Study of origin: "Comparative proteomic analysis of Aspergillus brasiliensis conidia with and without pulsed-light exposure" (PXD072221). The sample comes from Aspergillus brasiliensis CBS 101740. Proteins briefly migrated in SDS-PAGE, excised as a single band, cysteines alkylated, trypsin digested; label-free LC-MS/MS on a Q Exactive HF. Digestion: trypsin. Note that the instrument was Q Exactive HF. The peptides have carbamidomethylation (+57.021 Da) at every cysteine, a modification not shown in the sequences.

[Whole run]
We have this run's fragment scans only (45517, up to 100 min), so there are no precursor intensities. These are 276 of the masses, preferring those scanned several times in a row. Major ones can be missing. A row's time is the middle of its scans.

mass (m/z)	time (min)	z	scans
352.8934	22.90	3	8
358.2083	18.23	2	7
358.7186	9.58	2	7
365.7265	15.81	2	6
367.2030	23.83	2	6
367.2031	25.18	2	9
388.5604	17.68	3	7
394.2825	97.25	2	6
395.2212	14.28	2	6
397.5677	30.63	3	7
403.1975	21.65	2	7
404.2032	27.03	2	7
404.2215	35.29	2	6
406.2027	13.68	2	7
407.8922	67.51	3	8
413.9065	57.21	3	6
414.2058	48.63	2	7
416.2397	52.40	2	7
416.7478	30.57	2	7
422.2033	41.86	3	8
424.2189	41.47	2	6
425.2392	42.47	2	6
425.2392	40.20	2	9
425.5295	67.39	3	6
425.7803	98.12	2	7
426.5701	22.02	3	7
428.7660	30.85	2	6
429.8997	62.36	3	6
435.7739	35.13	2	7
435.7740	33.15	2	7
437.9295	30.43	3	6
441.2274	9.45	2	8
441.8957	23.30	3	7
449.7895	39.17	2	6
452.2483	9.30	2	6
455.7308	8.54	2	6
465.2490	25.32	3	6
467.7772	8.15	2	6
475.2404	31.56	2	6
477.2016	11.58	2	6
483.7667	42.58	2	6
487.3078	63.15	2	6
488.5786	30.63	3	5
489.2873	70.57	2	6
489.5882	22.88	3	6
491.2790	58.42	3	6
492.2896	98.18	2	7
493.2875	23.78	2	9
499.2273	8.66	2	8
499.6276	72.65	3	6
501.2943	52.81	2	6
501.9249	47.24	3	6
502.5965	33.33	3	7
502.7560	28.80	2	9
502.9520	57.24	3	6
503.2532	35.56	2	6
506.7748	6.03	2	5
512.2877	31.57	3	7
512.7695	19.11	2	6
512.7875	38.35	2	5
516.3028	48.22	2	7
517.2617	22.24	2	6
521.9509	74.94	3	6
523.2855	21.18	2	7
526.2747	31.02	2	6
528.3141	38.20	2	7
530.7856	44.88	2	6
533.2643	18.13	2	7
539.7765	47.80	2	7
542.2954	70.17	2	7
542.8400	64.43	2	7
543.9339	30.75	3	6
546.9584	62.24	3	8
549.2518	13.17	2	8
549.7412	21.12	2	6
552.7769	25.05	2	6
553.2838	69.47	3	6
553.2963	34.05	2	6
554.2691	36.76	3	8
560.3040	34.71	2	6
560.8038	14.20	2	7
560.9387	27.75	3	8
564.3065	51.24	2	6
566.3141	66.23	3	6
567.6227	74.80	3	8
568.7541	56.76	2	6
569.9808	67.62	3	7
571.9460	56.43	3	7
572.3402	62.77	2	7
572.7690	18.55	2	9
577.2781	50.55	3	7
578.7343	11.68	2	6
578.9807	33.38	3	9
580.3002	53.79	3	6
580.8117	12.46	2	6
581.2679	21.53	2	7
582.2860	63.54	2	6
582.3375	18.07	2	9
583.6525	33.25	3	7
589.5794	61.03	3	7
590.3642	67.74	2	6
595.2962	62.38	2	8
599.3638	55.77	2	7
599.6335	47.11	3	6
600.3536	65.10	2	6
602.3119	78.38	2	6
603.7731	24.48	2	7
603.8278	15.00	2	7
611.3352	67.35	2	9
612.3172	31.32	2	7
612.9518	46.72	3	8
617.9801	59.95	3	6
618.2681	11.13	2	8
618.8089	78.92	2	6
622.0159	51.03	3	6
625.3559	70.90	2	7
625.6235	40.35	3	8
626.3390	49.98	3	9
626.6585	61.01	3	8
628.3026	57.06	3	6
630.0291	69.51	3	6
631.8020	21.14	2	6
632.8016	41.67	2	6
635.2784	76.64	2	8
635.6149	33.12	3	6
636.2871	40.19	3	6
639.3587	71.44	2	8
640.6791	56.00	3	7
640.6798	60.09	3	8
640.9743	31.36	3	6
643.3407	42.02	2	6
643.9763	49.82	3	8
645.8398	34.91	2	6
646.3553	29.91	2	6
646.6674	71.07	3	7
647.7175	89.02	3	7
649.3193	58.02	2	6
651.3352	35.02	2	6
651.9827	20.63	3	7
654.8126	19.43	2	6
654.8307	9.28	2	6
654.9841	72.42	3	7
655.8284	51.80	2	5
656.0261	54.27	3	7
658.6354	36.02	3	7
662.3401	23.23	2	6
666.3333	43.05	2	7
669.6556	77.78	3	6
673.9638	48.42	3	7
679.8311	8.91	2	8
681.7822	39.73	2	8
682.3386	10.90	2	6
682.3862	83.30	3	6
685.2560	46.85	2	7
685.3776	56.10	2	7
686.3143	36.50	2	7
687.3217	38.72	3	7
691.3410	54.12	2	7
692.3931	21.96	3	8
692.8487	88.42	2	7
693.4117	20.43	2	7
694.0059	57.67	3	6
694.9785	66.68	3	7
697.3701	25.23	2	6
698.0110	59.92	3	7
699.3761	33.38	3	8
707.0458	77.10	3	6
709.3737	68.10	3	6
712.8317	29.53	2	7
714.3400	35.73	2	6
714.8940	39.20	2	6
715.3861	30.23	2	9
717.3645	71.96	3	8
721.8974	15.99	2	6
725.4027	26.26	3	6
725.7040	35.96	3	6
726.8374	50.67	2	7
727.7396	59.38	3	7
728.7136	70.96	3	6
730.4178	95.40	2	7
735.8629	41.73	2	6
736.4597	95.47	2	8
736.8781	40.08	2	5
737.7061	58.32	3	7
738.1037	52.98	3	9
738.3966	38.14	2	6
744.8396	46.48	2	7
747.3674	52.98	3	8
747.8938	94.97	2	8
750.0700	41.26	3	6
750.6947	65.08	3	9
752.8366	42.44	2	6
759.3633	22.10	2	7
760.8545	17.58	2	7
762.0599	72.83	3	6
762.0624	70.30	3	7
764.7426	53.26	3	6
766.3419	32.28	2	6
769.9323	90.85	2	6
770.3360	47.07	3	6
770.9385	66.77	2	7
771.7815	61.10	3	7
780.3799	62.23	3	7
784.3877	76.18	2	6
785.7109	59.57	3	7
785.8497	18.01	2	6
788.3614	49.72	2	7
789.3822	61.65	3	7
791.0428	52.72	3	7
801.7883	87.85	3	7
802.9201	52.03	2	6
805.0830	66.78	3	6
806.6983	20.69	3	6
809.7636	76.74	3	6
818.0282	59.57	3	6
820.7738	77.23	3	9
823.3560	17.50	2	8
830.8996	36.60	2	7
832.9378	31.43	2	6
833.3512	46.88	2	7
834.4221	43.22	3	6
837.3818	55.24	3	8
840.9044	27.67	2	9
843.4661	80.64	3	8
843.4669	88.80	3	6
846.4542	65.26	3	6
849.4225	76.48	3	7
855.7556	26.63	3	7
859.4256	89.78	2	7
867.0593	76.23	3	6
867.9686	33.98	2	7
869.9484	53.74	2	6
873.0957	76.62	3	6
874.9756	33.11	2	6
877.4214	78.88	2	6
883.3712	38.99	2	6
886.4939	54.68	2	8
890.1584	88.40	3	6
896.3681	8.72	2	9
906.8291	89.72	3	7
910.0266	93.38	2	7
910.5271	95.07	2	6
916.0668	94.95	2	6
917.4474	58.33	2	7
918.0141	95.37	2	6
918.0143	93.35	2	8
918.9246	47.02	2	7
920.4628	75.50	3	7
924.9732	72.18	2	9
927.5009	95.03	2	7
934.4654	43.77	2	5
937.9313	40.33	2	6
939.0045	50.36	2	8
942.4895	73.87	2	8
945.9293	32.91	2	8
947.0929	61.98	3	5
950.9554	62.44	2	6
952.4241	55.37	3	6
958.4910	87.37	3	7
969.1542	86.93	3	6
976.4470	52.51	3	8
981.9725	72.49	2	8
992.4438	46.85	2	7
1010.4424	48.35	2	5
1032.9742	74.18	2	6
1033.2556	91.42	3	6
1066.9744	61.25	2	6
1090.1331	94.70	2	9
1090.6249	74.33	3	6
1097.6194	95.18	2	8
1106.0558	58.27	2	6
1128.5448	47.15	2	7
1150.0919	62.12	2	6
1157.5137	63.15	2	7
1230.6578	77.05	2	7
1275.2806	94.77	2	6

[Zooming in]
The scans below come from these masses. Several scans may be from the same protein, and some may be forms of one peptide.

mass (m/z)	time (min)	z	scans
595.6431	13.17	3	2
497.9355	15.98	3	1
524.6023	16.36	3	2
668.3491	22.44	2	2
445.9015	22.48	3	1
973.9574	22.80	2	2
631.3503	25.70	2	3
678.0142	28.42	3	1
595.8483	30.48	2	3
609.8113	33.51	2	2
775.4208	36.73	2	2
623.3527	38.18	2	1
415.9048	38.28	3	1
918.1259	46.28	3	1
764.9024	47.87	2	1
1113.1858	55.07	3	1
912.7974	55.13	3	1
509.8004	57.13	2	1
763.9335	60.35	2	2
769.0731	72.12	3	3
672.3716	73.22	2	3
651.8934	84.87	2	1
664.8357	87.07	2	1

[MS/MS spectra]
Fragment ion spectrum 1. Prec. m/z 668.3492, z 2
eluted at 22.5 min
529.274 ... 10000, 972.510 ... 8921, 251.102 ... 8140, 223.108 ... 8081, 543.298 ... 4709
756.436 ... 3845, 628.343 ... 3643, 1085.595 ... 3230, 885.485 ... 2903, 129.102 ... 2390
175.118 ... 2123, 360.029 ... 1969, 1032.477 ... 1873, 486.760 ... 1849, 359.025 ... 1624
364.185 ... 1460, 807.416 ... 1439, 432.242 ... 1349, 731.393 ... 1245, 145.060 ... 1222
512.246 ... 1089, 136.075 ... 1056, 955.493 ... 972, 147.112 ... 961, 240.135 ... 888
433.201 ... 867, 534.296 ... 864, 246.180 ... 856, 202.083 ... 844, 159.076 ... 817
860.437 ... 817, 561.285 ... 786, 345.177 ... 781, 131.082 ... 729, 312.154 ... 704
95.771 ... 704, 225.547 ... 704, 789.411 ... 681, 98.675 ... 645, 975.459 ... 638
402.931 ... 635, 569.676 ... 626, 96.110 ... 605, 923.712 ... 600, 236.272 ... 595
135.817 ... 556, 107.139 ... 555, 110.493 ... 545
Sequences that fit:
* SYLSEKVPQER: very high
Protein: Uncharacterized protein (ASPBRDRAFT_119451, A0A1L9USW0)
Assignments: y1 175.118 | y4 529.274 | y5 628.343 | y6 756.436 | y7 885.485 | y8 972.510 | y8 2+ 486.760 | y9 1085.595 | y9 2+ 543.298 | b2 251.102 | b3 364.185 | b7 807.416 | y4-NH3 512.246 | y8-NH3 955.493 | y9-H2O 2+ 534.296 | b4-H2O 433.201 | b7-H2O 789.411 | a2 223.108 | internal SEK 345.177 | imm(Y) 136.075

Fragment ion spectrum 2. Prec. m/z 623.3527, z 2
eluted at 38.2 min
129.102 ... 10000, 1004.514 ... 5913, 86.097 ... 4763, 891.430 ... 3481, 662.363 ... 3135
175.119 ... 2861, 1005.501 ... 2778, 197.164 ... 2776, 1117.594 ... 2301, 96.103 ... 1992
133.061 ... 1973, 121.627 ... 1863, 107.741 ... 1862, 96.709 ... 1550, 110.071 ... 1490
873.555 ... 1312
Sequences that fit:
* KLLNDAMTLAR: very high
Protein: Uncharacterized protein (ASPBRDRAFT_119451, A0A1L9USW0)
Assignments: y1 175.119 | y6 662.363 | y8 891.430 | y9 1004.514 | y10 1117.594 | imm(L/I) 86.097

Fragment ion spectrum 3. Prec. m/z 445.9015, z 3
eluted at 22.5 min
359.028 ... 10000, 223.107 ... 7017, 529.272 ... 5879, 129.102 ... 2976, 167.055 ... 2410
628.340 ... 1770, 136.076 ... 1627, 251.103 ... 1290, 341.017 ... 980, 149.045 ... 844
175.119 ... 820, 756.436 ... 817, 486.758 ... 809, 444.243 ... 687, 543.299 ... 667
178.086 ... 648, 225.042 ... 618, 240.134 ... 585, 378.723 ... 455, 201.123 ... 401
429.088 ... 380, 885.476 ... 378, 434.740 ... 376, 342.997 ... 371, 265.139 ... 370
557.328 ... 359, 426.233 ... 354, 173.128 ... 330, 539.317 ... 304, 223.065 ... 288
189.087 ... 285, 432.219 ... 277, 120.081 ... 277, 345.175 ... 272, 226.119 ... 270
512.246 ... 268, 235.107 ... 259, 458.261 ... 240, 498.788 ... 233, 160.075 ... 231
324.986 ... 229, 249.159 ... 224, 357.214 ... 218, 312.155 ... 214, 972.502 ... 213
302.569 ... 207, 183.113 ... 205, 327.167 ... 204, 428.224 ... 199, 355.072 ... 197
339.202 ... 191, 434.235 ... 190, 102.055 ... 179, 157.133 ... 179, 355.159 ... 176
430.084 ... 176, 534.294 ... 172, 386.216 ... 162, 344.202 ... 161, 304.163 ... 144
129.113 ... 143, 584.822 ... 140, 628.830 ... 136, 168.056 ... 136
Same neutral mass as scan 1, in a different charge state and at about the same time. The peaks in common include that scan's y1, y4, y5, y6, y7, y8, y8 2+ and y9 2+.
Sequences that fit:
* SYLSEKVPQER: very high
Protein: Uncharacterized protein (ASPBRDRAFT_119451, A0A1L9USW0)
Assignments: y1 175.119 | y2 304.163 | y3 432.219 | y4 529.272 | y4 2+ 265.139 | y5 628.340 | y6 756.436 | y6 2+ 378.723 | y7 885.476 | y8 972.502 | y8 2+ 486.758 | y9 2+ 543.299 | b2 251.103 | y4-NH3 512.246 | y7-H2O 2+ 434.235 | y9-H2O 2+ 534.294 | a2 223.107 | internal LS-CO 173.128 | internal LS-H2O 183.113 | internal LS 201.123 | internal PQ 226.119 | internal SEK-H2O 327.167 | internal EKV-H2O 339.202 | internal SEK 345.175 | internal PQE 355.159 | internal EKV 357.214 | internal SEKV 444.243 | internal LSEK 458.261 | imm(E) 102.055 | imm(R) 129.113 | imm(Y) 136.076

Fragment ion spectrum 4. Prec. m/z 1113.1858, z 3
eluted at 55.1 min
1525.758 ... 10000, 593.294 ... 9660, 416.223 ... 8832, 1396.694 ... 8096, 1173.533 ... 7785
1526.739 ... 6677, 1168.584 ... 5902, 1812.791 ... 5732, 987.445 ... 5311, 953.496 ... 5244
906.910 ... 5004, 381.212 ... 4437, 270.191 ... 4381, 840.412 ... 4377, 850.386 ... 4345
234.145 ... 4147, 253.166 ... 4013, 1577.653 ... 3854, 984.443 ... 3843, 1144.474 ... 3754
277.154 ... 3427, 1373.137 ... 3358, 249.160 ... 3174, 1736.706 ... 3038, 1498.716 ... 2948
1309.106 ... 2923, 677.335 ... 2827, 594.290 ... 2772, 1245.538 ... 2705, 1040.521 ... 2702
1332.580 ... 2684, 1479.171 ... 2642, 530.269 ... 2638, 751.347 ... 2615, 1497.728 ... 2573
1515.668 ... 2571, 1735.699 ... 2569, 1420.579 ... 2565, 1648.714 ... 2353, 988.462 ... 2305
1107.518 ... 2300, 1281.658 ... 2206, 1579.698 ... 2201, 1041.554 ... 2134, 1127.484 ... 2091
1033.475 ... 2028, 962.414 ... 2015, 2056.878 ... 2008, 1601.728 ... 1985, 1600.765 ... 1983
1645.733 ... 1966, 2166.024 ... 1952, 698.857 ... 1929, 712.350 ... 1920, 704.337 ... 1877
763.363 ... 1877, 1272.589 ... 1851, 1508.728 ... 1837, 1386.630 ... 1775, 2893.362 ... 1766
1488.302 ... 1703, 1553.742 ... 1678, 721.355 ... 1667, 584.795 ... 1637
Sequences that fit:
* LRPSEEQLSQIDEPAEENVWHEQPDFSK: high
Protein: Uncharacterized protein (ASPBRDRAFT_119451, A0A1L9USW0)
Assignments: y2 234.145 | y3 381.212 | y5 593.294 | y6 721.355 | y7 850.386 | y8 987.445 | y9 1173.533 | y10 1272.589 | y11 1386.630 | y12 1515.668 | y15 1812.791 | y15 2+ 906.910 | y17 2056.878 | b2 270.191 | b6 712.350 | b7 840.412 | b8 953.496 | b9 1040.521 | b10 1168.584 | b10 2+ 584.795 | b11 1281.658 | b12 1396.694 | b12 2+ 698.857 | b13 1525.758 | b13 2+ 763.363 | b18 2+ 1033.475 | b22 2+ 1309.106 | b23 2+ 1373.137 | b25 2+ 1479.171 | y6-NH3 704.337 | y16-H2O 2+ 962.414 | b2-NH3 253.166 | b13-NH3 1508.728 | precursor-NH3 3+ 1107.518

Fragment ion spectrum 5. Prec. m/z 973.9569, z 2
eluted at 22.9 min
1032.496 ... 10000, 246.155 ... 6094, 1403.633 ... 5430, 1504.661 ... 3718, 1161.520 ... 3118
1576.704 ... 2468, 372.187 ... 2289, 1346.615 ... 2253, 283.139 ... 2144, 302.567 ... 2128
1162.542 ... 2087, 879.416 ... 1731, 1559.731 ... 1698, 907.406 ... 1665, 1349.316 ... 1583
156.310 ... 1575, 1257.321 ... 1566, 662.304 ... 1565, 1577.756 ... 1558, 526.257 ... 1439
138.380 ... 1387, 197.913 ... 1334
Sequences that fit:
* ATQAATGGQEPSSVSDVDAR: high
Protein: Uncharacterized protein (ASPBRDRAFT_119451, A0A1L9USW0)
Assignments: y2 246.155 | y6 662.304 | y10 1032.496 | y11 1161.520 | y13 1346.615 | y14 1403.633 | y15 1504.661 | b4 372.187 | b3-H2O 283.139 | b6-H2O 526.257

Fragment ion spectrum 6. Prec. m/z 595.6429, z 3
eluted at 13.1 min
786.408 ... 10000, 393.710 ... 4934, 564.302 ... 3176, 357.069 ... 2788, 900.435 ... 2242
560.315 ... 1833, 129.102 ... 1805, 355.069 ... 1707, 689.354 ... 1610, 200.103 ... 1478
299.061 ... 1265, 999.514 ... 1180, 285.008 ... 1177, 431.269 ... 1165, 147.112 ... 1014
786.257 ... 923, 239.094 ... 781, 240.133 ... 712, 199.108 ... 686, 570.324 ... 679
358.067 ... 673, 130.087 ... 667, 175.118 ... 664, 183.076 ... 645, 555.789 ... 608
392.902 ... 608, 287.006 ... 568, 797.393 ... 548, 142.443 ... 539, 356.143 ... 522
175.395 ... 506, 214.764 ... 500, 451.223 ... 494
Sequences that fit:
* AQEKISENVPEEAKGR: very high
Protein: Uncharacterized protein (ASPBRDRAFT_119451, A0A1L9USW0)
Assignments: y1 175.118 | y4 431.269 | y5 560.315 | y6 689.354 | b2 200.103 | b5 570.324 | b7 786.408 | b7 2+ 393.710 | b8 900.435 | b9 999.514 | y10-H2O 2+ 555.789 | b2-NH3 183.076 | b15-NH3 2+ 797.393 | internal PEE 356.143

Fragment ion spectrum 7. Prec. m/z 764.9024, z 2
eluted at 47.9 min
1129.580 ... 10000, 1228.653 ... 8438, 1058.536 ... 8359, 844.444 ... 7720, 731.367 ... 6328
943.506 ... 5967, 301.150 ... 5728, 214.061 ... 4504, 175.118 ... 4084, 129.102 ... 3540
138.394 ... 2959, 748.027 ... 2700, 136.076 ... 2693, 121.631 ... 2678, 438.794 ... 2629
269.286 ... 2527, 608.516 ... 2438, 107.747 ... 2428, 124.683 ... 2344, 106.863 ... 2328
Sequences that fit:
* TAQVADVIGEEQIR: very high
Protein: mRNA decay factor PAT1 domain-containing protein (ASPBRDRAFT_190467, A0A1L9V007)
Assignments: y1 175.118 | y6 731.367 | y7 844.444 | y8 943.506 | y9 1058.536 | y10 1129.580 | y11 1228.653 | b3 301.150

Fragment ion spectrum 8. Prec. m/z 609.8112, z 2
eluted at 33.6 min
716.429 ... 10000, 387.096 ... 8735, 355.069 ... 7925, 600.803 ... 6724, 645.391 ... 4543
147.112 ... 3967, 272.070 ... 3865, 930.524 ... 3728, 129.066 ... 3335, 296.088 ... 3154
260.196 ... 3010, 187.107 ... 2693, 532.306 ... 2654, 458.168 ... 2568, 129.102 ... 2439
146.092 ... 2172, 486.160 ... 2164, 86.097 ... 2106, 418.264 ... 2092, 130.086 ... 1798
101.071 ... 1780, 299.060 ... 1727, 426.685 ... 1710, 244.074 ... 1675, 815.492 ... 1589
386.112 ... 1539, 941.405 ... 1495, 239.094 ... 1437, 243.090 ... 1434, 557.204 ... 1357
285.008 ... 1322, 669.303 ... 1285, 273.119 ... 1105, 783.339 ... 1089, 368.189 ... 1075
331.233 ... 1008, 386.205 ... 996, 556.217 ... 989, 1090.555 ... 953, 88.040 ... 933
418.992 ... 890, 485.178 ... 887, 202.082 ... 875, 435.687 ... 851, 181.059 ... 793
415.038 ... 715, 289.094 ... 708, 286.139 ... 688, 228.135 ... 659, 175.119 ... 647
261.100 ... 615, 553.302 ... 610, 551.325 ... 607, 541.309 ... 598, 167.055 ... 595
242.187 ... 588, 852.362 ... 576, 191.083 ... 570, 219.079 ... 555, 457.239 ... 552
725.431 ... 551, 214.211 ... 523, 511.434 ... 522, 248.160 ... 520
Sequences that fit:
* QCDVALNSALK: very high
Protein: Uncharacterized protein (ASPBRDRAFT_119451, A0A1L9USW0)
Assignments: y1 147.112 | y2 260.196 | y3 331.233 | y4 418.264 | y5 532.306 | y6 645.391 | y7 716.429 | y8 815.492 | y9 930.524 | y10 1090.555 | b2 289.094 | y1-H2O 129.102 | y1-NH3 130.086 | y2-H2O 242.187 | b2-NH3 272.070 | b3-H2O 386.112 | b3-NH3 387.096 | b4-H2O 485.178 | b4-NH3 486.160 | b5-H2O 556.217 | b5-NH3 557.204 | b6-H2O 669.303 | b7-H2O 783.339 | b9-H2O 941.405 | a1 101.071 | a2 261.100 | precursor-H2O 2+ 600.803 | internal NS 202.082 | internal LN 228.135 | internal NSA 273.119 | internal DVA 286.139 | internal ALNS 386.205 | imm(L/I) 86.097 | imm(D) 88.040

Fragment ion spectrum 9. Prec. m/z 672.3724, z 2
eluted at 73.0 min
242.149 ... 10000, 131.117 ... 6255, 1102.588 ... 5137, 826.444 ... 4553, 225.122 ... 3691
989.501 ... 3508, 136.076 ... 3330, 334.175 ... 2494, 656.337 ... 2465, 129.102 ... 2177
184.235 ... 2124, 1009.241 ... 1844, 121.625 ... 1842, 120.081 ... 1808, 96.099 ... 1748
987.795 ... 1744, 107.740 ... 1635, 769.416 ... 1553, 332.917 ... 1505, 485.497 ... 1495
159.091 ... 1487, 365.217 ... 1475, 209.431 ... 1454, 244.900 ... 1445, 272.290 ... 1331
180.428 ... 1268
Sequences that fit:
* LQLYGIYQAFK: very high
Protein: Uncharacterized protein (ASPBRDRAFT_119451, A0A1L9USW0)
Assignments: y3 365.217 | y5 656.337 | y6 769.416 | y7 826.444 | y8 989.501 | y9 1102.588 | b2 242.149 | y1-H2O 129.102 | b2-NH3 225.122 | internal LYG 334.175 | imm(F) 120.081 | imm(Y) 136.076

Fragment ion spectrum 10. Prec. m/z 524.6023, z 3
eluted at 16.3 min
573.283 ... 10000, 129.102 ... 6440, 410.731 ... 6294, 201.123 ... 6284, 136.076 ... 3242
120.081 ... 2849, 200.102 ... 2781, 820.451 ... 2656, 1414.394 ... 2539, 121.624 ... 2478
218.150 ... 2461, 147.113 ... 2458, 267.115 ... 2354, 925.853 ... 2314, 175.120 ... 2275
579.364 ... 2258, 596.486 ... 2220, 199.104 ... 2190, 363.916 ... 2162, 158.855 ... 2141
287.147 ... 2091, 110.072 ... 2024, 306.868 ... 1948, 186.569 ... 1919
Sequences that fit:
* AQEKISENVPEEAK: high
Protein: Uncharacterized protein (ASPBRDRAFT_119451, A0A1L9USW0)
Assignments: y1 147.113 | y2 218.150 | y5 573.283 | y5 2+ 287.147 | b2 200.102 | y1-H2O 129.102 | y2-NH3 201.123

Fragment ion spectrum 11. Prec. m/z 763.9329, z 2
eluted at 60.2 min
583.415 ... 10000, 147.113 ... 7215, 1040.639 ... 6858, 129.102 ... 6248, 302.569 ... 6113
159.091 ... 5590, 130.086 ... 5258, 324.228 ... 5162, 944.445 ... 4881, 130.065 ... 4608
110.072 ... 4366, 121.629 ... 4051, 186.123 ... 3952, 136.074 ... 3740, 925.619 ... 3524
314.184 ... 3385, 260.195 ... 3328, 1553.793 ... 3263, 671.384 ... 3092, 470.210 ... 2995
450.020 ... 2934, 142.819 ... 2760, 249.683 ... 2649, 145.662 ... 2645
Sequences that fit:
* WDGKDATGIPILIK: high
Protein: Aconitate hydratase, mitochondrial (ASPBRDRAFT_40905, A0A1L9UNG2)
Assignments: y1 147.113 | y2 260.195 | y5 583.415 | y9 925.619 | y10 1040.639 | b9 944.445 | y1-H2O 129.102 | y1-NH3 130.086 | b4-NH3 470.210 | internal GK 186.123 | internal IPI 324.228 | imm(W) 159.091

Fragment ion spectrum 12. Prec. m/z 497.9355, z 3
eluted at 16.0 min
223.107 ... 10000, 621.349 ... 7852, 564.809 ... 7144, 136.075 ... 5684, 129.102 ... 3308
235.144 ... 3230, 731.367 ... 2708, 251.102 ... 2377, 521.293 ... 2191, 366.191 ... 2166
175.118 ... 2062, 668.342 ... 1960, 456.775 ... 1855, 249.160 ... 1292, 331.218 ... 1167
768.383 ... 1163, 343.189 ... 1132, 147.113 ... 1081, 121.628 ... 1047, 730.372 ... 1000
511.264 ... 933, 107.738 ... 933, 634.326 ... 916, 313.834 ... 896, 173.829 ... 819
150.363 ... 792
Relative to scan 1, this peptide measures about 156.10 Da heavier. Recurring here: scan 1's b2 and y1. Shifted by that mass, divided by the ion's charge: scan 1's y8 2+ to 564.809 (y9 2+ here), y9 2+ to 621.349 (y10 2+ here).
Sequences that fit:
* SYLSEKVPQERR: very high
Protein: Uncharacterized protein (ASPBRDRAFT_119451, A0A1L9USW0)
Assignments: y1 175.118 | y2 331.218 | y5 2+ 343.189 | y7 2+ 456.775 | y8 2+ 521.293 | y9 2+ 564.809 | y10 2+ 621.349 | b2 251.102 | y5-NH3 668.342 | a2 223.107 | internal PQER 511.264 | imm(Y) 136.075

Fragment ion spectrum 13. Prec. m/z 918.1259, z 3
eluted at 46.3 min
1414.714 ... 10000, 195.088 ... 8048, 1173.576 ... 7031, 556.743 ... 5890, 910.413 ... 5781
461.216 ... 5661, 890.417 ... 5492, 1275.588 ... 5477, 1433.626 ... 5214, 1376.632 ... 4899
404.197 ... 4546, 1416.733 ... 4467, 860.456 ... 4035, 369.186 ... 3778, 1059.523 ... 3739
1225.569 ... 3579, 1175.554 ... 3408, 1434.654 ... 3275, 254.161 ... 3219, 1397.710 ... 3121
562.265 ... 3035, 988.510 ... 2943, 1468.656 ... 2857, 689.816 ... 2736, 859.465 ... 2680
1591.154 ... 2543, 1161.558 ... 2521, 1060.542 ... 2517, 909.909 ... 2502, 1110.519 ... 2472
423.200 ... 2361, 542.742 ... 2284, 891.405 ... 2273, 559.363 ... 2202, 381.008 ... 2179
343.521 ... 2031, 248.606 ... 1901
Sequences that fit:
* GHLDNISNNM[+15.9949]LIGAINAENGEANKVK: high
Protein: Aconitate hydratase, mitochondrial (ASPBRDRAFT_40905, A0A1L9UNG2)
Assignments: y5 559.363 | y8 859.465 | y9 988.510 | y10 1059.523 | y11 1173.576 | y14 1414.714 | b2 195.088 | b4 423.200 | b7 2+ 369.186 | b10 2+ 556.743 | b11 1225.569 | y14-NH3 1397.710 | b13-NH3 2+ 689.816

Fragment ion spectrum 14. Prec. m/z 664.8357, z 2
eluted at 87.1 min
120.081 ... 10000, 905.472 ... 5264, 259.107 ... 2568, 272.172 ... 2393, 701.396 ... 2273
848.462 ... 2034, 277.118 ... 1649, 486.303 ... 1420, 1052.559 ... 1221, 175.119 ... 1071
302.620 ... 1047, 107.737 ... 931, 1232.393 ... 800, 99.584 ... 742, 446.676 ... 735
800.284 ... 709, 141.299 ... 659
Sequences that fit:
* [+42.0106]-SFFGFNTTLPR: very high
Protein: mRNA decay factor PAT1 domain-containing protein (ASPBRDRAFT_190467, A0A1L9V007)
Assignments: y1 175.119 | y2 272.172 | y4 486.303 | y6 701.396 | y7 848.462 | y9 1052.559 | b2 277.118 | b2-H2O 259.107 | imm(F) 120.081

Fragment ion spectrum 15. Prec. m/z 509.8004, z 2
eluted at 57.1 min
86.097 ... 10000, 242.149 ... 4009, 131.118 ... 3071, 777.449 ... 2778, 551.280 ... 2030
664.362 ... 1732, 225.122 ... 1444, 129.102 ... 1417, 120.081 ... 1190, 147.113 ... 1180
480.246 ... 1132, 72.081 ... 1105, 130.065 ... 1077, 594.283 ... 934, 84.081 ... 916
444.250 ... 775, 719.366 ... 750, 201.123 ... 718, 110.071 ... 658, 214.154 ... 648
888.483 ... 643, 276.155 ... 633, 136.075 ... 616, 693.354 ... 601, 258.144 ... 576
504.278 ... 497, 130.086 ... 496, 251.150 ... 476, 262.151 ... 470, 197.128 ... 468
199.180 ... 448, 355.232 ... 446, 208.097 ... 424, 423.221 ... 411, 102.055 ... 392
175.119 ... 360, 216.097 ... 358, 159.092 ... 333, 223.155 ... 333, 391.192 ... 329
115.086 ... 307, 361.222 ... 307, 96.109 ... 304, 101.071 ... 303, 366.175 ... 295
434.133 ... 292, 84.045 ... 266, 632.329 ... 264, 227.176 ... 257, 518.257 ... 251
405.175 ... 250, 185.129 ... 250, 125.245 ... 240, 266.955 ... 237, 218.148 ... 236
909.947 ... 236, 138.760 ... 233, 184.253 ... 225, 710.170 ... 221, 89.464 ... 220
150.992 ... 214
Sequences that fit:
* LQILAGFEK: very high
Protein: Aconitate hydratase, mitochondrial (ASPBRDRAFT_40905, A0A1L9UNG2)
Assignments: y1 147.113 | y2 276.155 | y3 423.221 | y4 480.246 | y5 551.280 | y6 664.362 | y7 777.449 | b2 242.149 | b3 355.232 | y1-H2O 129.102 | y1-NH3 130.086 | y2-H2O 258.144 | y8-NH3 888.483 | y8-H2O 2+ 444.250 | b2-NH3 225.122 | a2 214.154 | internal LA 185.129 | internal IL-CO 199.180 | internal IL 227.176 | internal AGFE 405.175 | imm(E-H2O) 84.045 | imm(K-NH3) 84.081 | imm(L/I) 86.097 | imm(Q) 101.071 | imm(E) 102.055 | imm(F) 120.081

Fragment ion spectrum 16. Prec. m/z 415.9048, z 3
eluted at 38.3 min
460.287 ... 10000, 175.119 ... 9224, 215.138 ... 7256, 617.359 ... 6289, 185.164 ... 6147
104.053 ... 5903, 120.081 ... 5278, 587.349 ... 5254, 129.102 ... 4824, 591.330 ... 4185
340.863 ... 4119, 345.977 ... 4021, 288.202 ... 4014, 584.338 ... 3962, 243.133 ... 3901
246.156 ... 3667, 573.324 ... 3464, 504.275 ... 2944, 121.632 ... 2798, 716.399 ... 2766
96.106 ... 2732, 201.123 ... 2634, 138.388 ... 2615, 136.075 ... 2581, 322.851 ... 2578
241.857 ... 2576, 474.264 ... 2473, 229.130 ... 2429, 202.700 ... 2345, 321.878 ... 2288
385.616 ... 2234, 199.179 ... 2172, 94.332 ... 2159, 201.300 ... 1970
Sequences that fit:
* KLLNDAMTLAR: very high
Protein: Uncharacterized protein (ASPBRDRAFT_119451, A0A1L9USW0)
Assignments: y1 175.119 | y2 246.156 | y4 460.287 | y5 591.330 | b5 584.338 | y2-NH3 229.130 | y5-H2O 573.324 | imm(M) 104.053

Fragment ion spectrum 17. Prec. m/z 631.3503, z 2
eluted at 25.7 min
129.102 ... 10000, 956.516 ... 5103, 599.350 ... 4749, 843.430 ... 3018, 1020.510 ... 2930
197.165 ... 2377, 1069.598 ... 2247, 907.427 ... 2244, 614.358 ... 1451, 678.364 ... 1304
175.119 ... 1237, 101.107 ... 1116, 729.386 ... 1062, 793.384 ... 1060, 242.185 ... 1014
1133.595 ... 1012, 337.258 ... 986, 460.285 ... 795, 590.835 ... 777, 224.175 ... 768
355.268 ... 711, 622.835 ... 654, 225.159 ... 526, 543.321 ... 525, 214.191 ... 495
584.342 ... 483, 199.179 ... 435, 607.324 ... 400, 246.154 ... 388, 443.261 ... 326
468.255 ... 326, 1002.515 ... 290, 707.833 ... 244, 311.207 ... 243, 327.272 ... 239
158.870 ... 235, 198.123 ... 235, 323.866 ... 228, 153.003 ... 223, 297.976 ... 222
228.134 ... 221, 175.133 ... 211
Compared with scan 16, this peptide measures about 15.99 Da heavier. The peaks in common include scan 16's b5, y1, y2 and y4. Moved by the same mass: that scan's y5 to 607.324.
Sequences that fit:
* KLLNDAM[+15.9949]TLAR: very high
Protein: Uncharacterized protein (ASPBRDRAFT_119451, A0A1L9USW0)
Assignments: y1 175.119 | y2 246.154 | y4 460.285 | y5 607.324 | y6 678.364 | y7 793.384 | y8 907.427 | y9 1020.510 | y10 1133.595 | b2 242.185 | b3 355.268 | b5 584.342 | y4-NH3 443.261 | y5-CH4SO 543.321 | y6-CH4SO 614.358 | y7-CH4SO 729.386 | y8-CH4SO 843.430 | y9-CH4SO 956.516 | y9-H2O 1002.515 | y10-CH4SO 1069.598 | b2-H2O 224.175 | b2-NH3 225.159 | b3-H2O 337.258 | a1 101.107 | a2 214.191 | a3 327.272 | precursor-CH4SO 2+ 599.350 | precursor-NH3 2+ 622.835

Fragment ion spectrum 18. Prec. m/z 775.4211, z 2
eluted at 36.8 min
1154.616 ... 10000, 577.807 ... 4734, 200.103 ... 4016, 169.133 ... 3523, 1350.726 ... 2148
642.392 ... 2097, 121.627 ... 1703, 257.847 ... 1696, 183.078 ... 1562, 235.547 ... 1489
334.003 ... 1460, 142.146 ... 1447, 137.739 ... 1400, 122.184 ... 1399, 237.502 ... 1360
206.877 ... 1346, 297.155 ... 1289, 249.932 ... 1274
Sequences that fit:
* AQPVPGETQPSLAVR: high
Protein: mRNA decay factor PAT1 domain-containing protein (ASPBRDRAFT_190467, A0A1L9V007)
Assignments: y6 642.392 | y11 1154.616 | y11 2+ 577.807 | y13 1350.726 | b2 200.103 | b3 297.155 | b2-NH3 183.078

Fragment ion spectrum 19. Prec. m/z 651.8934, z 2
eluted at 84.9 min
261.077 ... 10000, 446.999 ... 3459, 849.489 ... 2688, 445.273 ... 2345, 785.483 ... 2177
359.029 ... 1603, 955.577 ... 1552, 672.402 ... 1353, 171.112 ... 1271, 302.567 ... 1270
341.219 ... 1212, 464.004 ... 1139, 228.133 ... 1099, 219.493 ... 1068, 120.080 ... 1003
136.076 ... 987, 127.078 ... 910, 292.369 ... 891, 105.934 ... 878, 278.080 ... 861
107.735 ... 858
Sequences that fit:
* IGLGILTM[+15.9949]LLSR: high
Protein: mRNA decay factor PAT1 domain-containing protein (ASPBRDRAFT_190467, A0A1L9V007)
Assignments: y7 849.489 | b2 171.112 | b4 341.219 | y6-CH4SO 672.402 | y7-CH4SO 785.483

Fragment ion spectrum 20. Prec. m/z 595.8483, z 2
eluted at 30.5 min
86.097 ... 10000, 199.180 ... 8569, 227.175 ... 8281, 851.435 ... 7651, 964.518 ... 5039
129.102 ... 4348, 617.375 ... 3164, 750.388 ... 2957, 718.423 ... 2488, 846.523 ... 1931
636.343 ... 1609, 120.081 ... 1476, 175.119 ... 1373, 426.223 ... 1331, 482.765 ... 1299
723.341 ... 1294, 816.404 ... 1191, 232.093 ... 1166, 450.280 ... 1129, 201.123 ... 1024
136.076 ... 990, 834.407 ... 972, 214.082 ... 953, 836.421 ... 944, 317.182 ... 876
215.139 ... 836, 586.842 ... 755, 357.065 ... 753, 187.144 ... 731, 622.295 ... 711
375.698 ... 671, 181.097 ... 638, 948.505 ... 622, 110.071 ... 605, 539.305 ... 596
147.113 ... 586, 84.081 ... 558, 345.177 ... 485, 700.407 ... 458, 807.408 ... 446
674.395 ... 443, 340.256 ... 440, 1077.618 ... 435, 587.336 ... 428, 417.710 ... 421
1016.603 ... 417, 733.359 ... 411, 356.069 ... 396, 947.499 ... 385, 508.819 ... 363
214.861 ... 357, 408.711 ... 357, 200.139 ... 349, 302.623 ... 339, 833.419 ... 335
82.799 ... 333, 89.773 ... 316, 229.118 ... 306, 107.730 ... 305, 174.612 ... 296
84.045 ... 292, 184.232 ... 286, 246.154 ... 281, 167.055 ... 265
Sequences that fit:
* LLITNGEFRK: very high
Protein: Uncharacterized protein (ASPBRDRAFT_119451, A0A1L9USW0)
Assignments: y1 147.113 | y3 450.280 | y5 636.343 | y6 750.388 | y6 2+ 375.698 | y7 851.435 | y7 2+ 426.223 | y8 964.518 | y8 2+ 482.765 | y9 1077.618 | y9 2+ 539.305 | b2 227.175 | b3 340.256 | y1-H2O 129.102 | y6-NH3 733.359 | y7-H2O 833.419 | y7-NH3 834.407 | y7-NH3 2+ 417.710 | y8-NH3 947.499 | a2 199.180 | precursor-H2O 2+ 586.842 | precursor-NH3 2+ 587.336 | internal IT-CO 187.144 | internal IT 215.139 | imm(E-H2O) 84.045 | imm(K-NH3) 84.081 | imm(L/I) 86.097 | imm(F) 120.081

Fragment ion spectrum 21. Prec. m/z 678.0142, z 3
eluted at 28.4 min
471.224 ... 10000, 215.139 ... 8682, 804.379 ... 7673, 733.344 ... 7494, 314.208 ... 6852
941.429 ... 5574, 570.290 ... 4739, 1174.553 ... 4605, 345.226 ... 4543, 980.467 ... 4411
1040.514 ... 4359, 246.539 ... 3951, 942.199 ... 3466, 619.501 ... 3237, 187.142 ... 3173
Sequences that fit:
* KM[+15.9949]VIEIQGHSDYQQAIR: very low
Protein: Uncharacterized protein (ASPBRDRAFT_119451, A0A1L9USW0), if the peptide is right
Assignments: y8 980.467 | y10 1174.553 | b10 2+ 570.290
Likely interfering peptide: TLVVHAGTDDLGR [z=2] - b2 215.139 | b3 314.208 | y3 345.226 | y7 733.344 | y8 804.379 | y10 1040.514

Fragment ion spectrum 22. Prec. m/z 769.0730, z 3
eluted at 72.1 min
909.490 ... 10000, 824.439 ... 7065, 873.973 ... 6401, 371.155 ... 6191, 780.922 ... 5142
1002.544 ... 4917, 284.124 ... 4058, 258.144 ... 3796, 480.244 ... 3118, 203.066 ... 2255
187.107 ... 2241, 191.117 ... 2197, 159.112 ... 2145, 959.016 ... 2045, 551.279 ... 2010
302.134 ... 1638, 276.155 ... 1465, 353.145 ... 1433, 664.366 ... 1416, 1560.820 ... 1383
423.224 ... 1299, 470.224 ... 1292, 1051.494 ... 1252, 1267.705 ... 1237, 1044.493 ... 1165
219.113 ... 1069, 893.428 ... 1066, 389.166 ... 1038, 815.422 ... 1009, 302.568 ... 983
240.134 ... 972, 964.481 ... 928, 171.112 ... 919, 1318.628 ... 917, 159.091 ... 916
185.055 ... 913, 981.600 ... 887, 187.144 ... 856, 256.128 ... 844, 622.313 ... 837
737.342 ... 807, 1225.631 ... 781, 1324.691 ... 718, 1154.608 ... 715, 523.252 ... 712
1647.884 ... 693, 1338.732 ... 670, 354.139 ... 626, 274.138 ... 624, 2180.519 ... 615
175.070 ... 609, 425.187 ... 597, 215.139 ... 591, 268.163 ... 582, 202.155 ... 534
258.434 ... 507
Against scan 15, this peptide measures about 1286.61 Da heavier. Recurring here: scan 15's y2, y3, y4, y5 and y6.
Sequences that fit:
* DSVSVAVSPSSDRLQILAGFEK: very high
Protein: Aconitate hydratase, mitochondrial (ASPBRDRAFT_40905, A0A1L9UNG2)
Assignments: y2 276.155 | y3 423.224 | y4 480.244 | y5 551.279 | y6 664.366 | y14 2+ 780.922 | y15 2+ 824.439 | y16 2+ 873.973 | y17 2+ 909.490 | y18 2+ 959.016 | y19 2+ 1002.544 | b2 203.066 | b3 302.134 | b4 389.166 | y2-H2O 258.144 | b2-H2O 185.055 | b3-H2O 284.124 | b4-H2O 371.155 | b5-H2O 470.224 | a2 175.070 | a3 274.138 | internal SV-CO 159.112 | internal VA 171.112 | internal SV 187.107

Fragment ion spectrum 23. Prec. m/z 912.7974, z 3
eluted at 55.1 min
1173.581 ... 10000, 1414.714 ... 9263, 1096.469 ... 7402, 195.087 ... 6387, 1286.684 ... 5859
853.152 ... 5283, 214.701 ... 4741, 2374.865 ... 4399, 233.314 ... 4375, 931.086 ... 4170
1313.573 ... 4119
Compared with scan 13, this peptide measures about 15.99 Da lighter. Shared peaks include scan 13's b2, y11 and y14.
Sequences that fit:
* GHLDNISNNMLIGAINAENGEANKVK: low
Protein: Aconitate hydratase, mitochondrial (ASPBRDRAFT_40905, A0A1L9UNG2), if the peptide is right
Assignments: y11 1173.581 | y12 1286.684 | y14 1414.714 | b2 195.087 | b10 1096.469

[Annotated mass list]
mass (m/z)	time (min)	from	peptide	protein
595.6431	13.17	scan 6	AQEKISENVPEEAKGR	Uncharacterized protein (A0A1L9USW0)
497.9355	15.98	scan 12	SYLSEKVPQERR	Uncharacterized protein (A0A1L9USW0)
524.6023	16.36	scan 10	AQEKISENVPEEAK	Uncharacterized protein (A0A1L9USW0)
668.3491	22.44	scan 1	SYLSEKVPQER	Uncharacterized protein (A0A1L9USW0)
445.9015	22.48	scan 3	SYLSEKVPQER	Uncharacterized protein (A0A1L9USW0)
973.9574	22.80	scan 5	ATQAATGGQEPSSVSDVDAR	Uncharacterized protein (A0A1L9USW0)
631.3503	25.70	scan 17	KLLNDAM[+15.9949]TLAR	Uncharacterized protein (A0A1L9USW0)
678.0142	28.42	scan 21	KM[+15.9949]VIEIQGHSDYQQAIR (only a guess)	Uncharacterized protein (A0A1L9USW0), if the peptide is right
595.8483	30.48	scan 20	LLITNGEFRK	Uncharacterized protein (A0A1L9USW0)
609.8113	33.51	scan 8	QCDVALNSALK	Uncharacterized protein (A0A1L9USW0)
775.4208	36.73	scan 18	AQPVPGETQPSLAVR	mRNA decay factor PAT1 domain-containing protein (A0A1L9V007)
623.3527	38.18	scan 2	KLLNDAMTLAR	Uncharacterized protein (A0A1L9USW0)
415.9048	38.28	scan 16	KLLNDAMTLAR	Uncharacterized protein (A0A1L9USW0)
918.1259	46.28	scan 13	GHLDNISNNM[+15.9949]LIGAINAENGEANKVK	Aconitate hydratase, mitochondrial (A0A1L9UNG2)
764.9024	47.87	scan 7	TAQVADVIGEEQIR	mRNA decay factor PAT1 domain-containing protein (A0A1L9V007)
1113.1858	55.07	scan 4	LRPSEEQLSQIDEPAEENVWHEQPDFSK	Uncharacterized protein (A0A1L9USW0)
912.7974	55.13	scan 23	GHLDNISNNMLIGAINAENGEANKVK (uncertain)	Aconitate hydratase, mitochondrial (A0A1L9UNG2), if the peptide is right
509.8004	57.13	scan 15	LQILAGFEK	Aconitate hydratase, mitochondrial (A0A1L9UNG2)
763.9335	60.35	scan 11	WDGKDATGIPILIK	Aconitate hydratase, mitochondrial (A0A1L9UNG2)
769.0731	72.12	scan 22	DSVSVAVSPSSDRLQILAGFEK	Aconitate hydratase, mitochondrial (A0A1L9UNG2)
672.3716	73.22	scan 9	LQLYGIYQAFK	Uncharacterized protein (A0A1L9USW0)
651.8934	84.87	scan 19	IGLGILTM[+15.9949]LLSR	mRNA decay factor PAT1 domain-containing protein (A0A1L9V007)
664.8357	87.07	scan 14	[+42.0106]-SFFGFNTTLPR	mRNA decay factor PAT1 domain-containing protein (A0A1L9V007)

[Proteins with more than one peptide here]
- Scans 1, 2, 3, 4, 5, 6, 8, 9, 10, 12, 16, 17 and 20: 10 peptides of Uncharacterized protein (ASPBRDRAFT_119451, A0A1L9USW0). These scans cover residues 23-33, 42-52, 138-157, 171-198, 221-240, 250-265 and 275-286 of its 909 residues. Scan 21 may belong here too.
- Scans 7, 14, 18 and 19: 4 peptides of mRNA decay factor PAT1 domain-containing protein (ASPBRDRAFT_190467, A0A1L9V007). These scans cover residues 2-12, 94-107, 657-671 and 718-729 of its 842 residues.
- Scans 11, 13, 15 and 22: 4 peptides of Aconitate hydratase, mitochondrial (ASPBRDRAFT_40905, A0A1L9UNG2). These scans cover residues 533-568 and 589-614 of its 760 residues. Scan 23 may belong here too.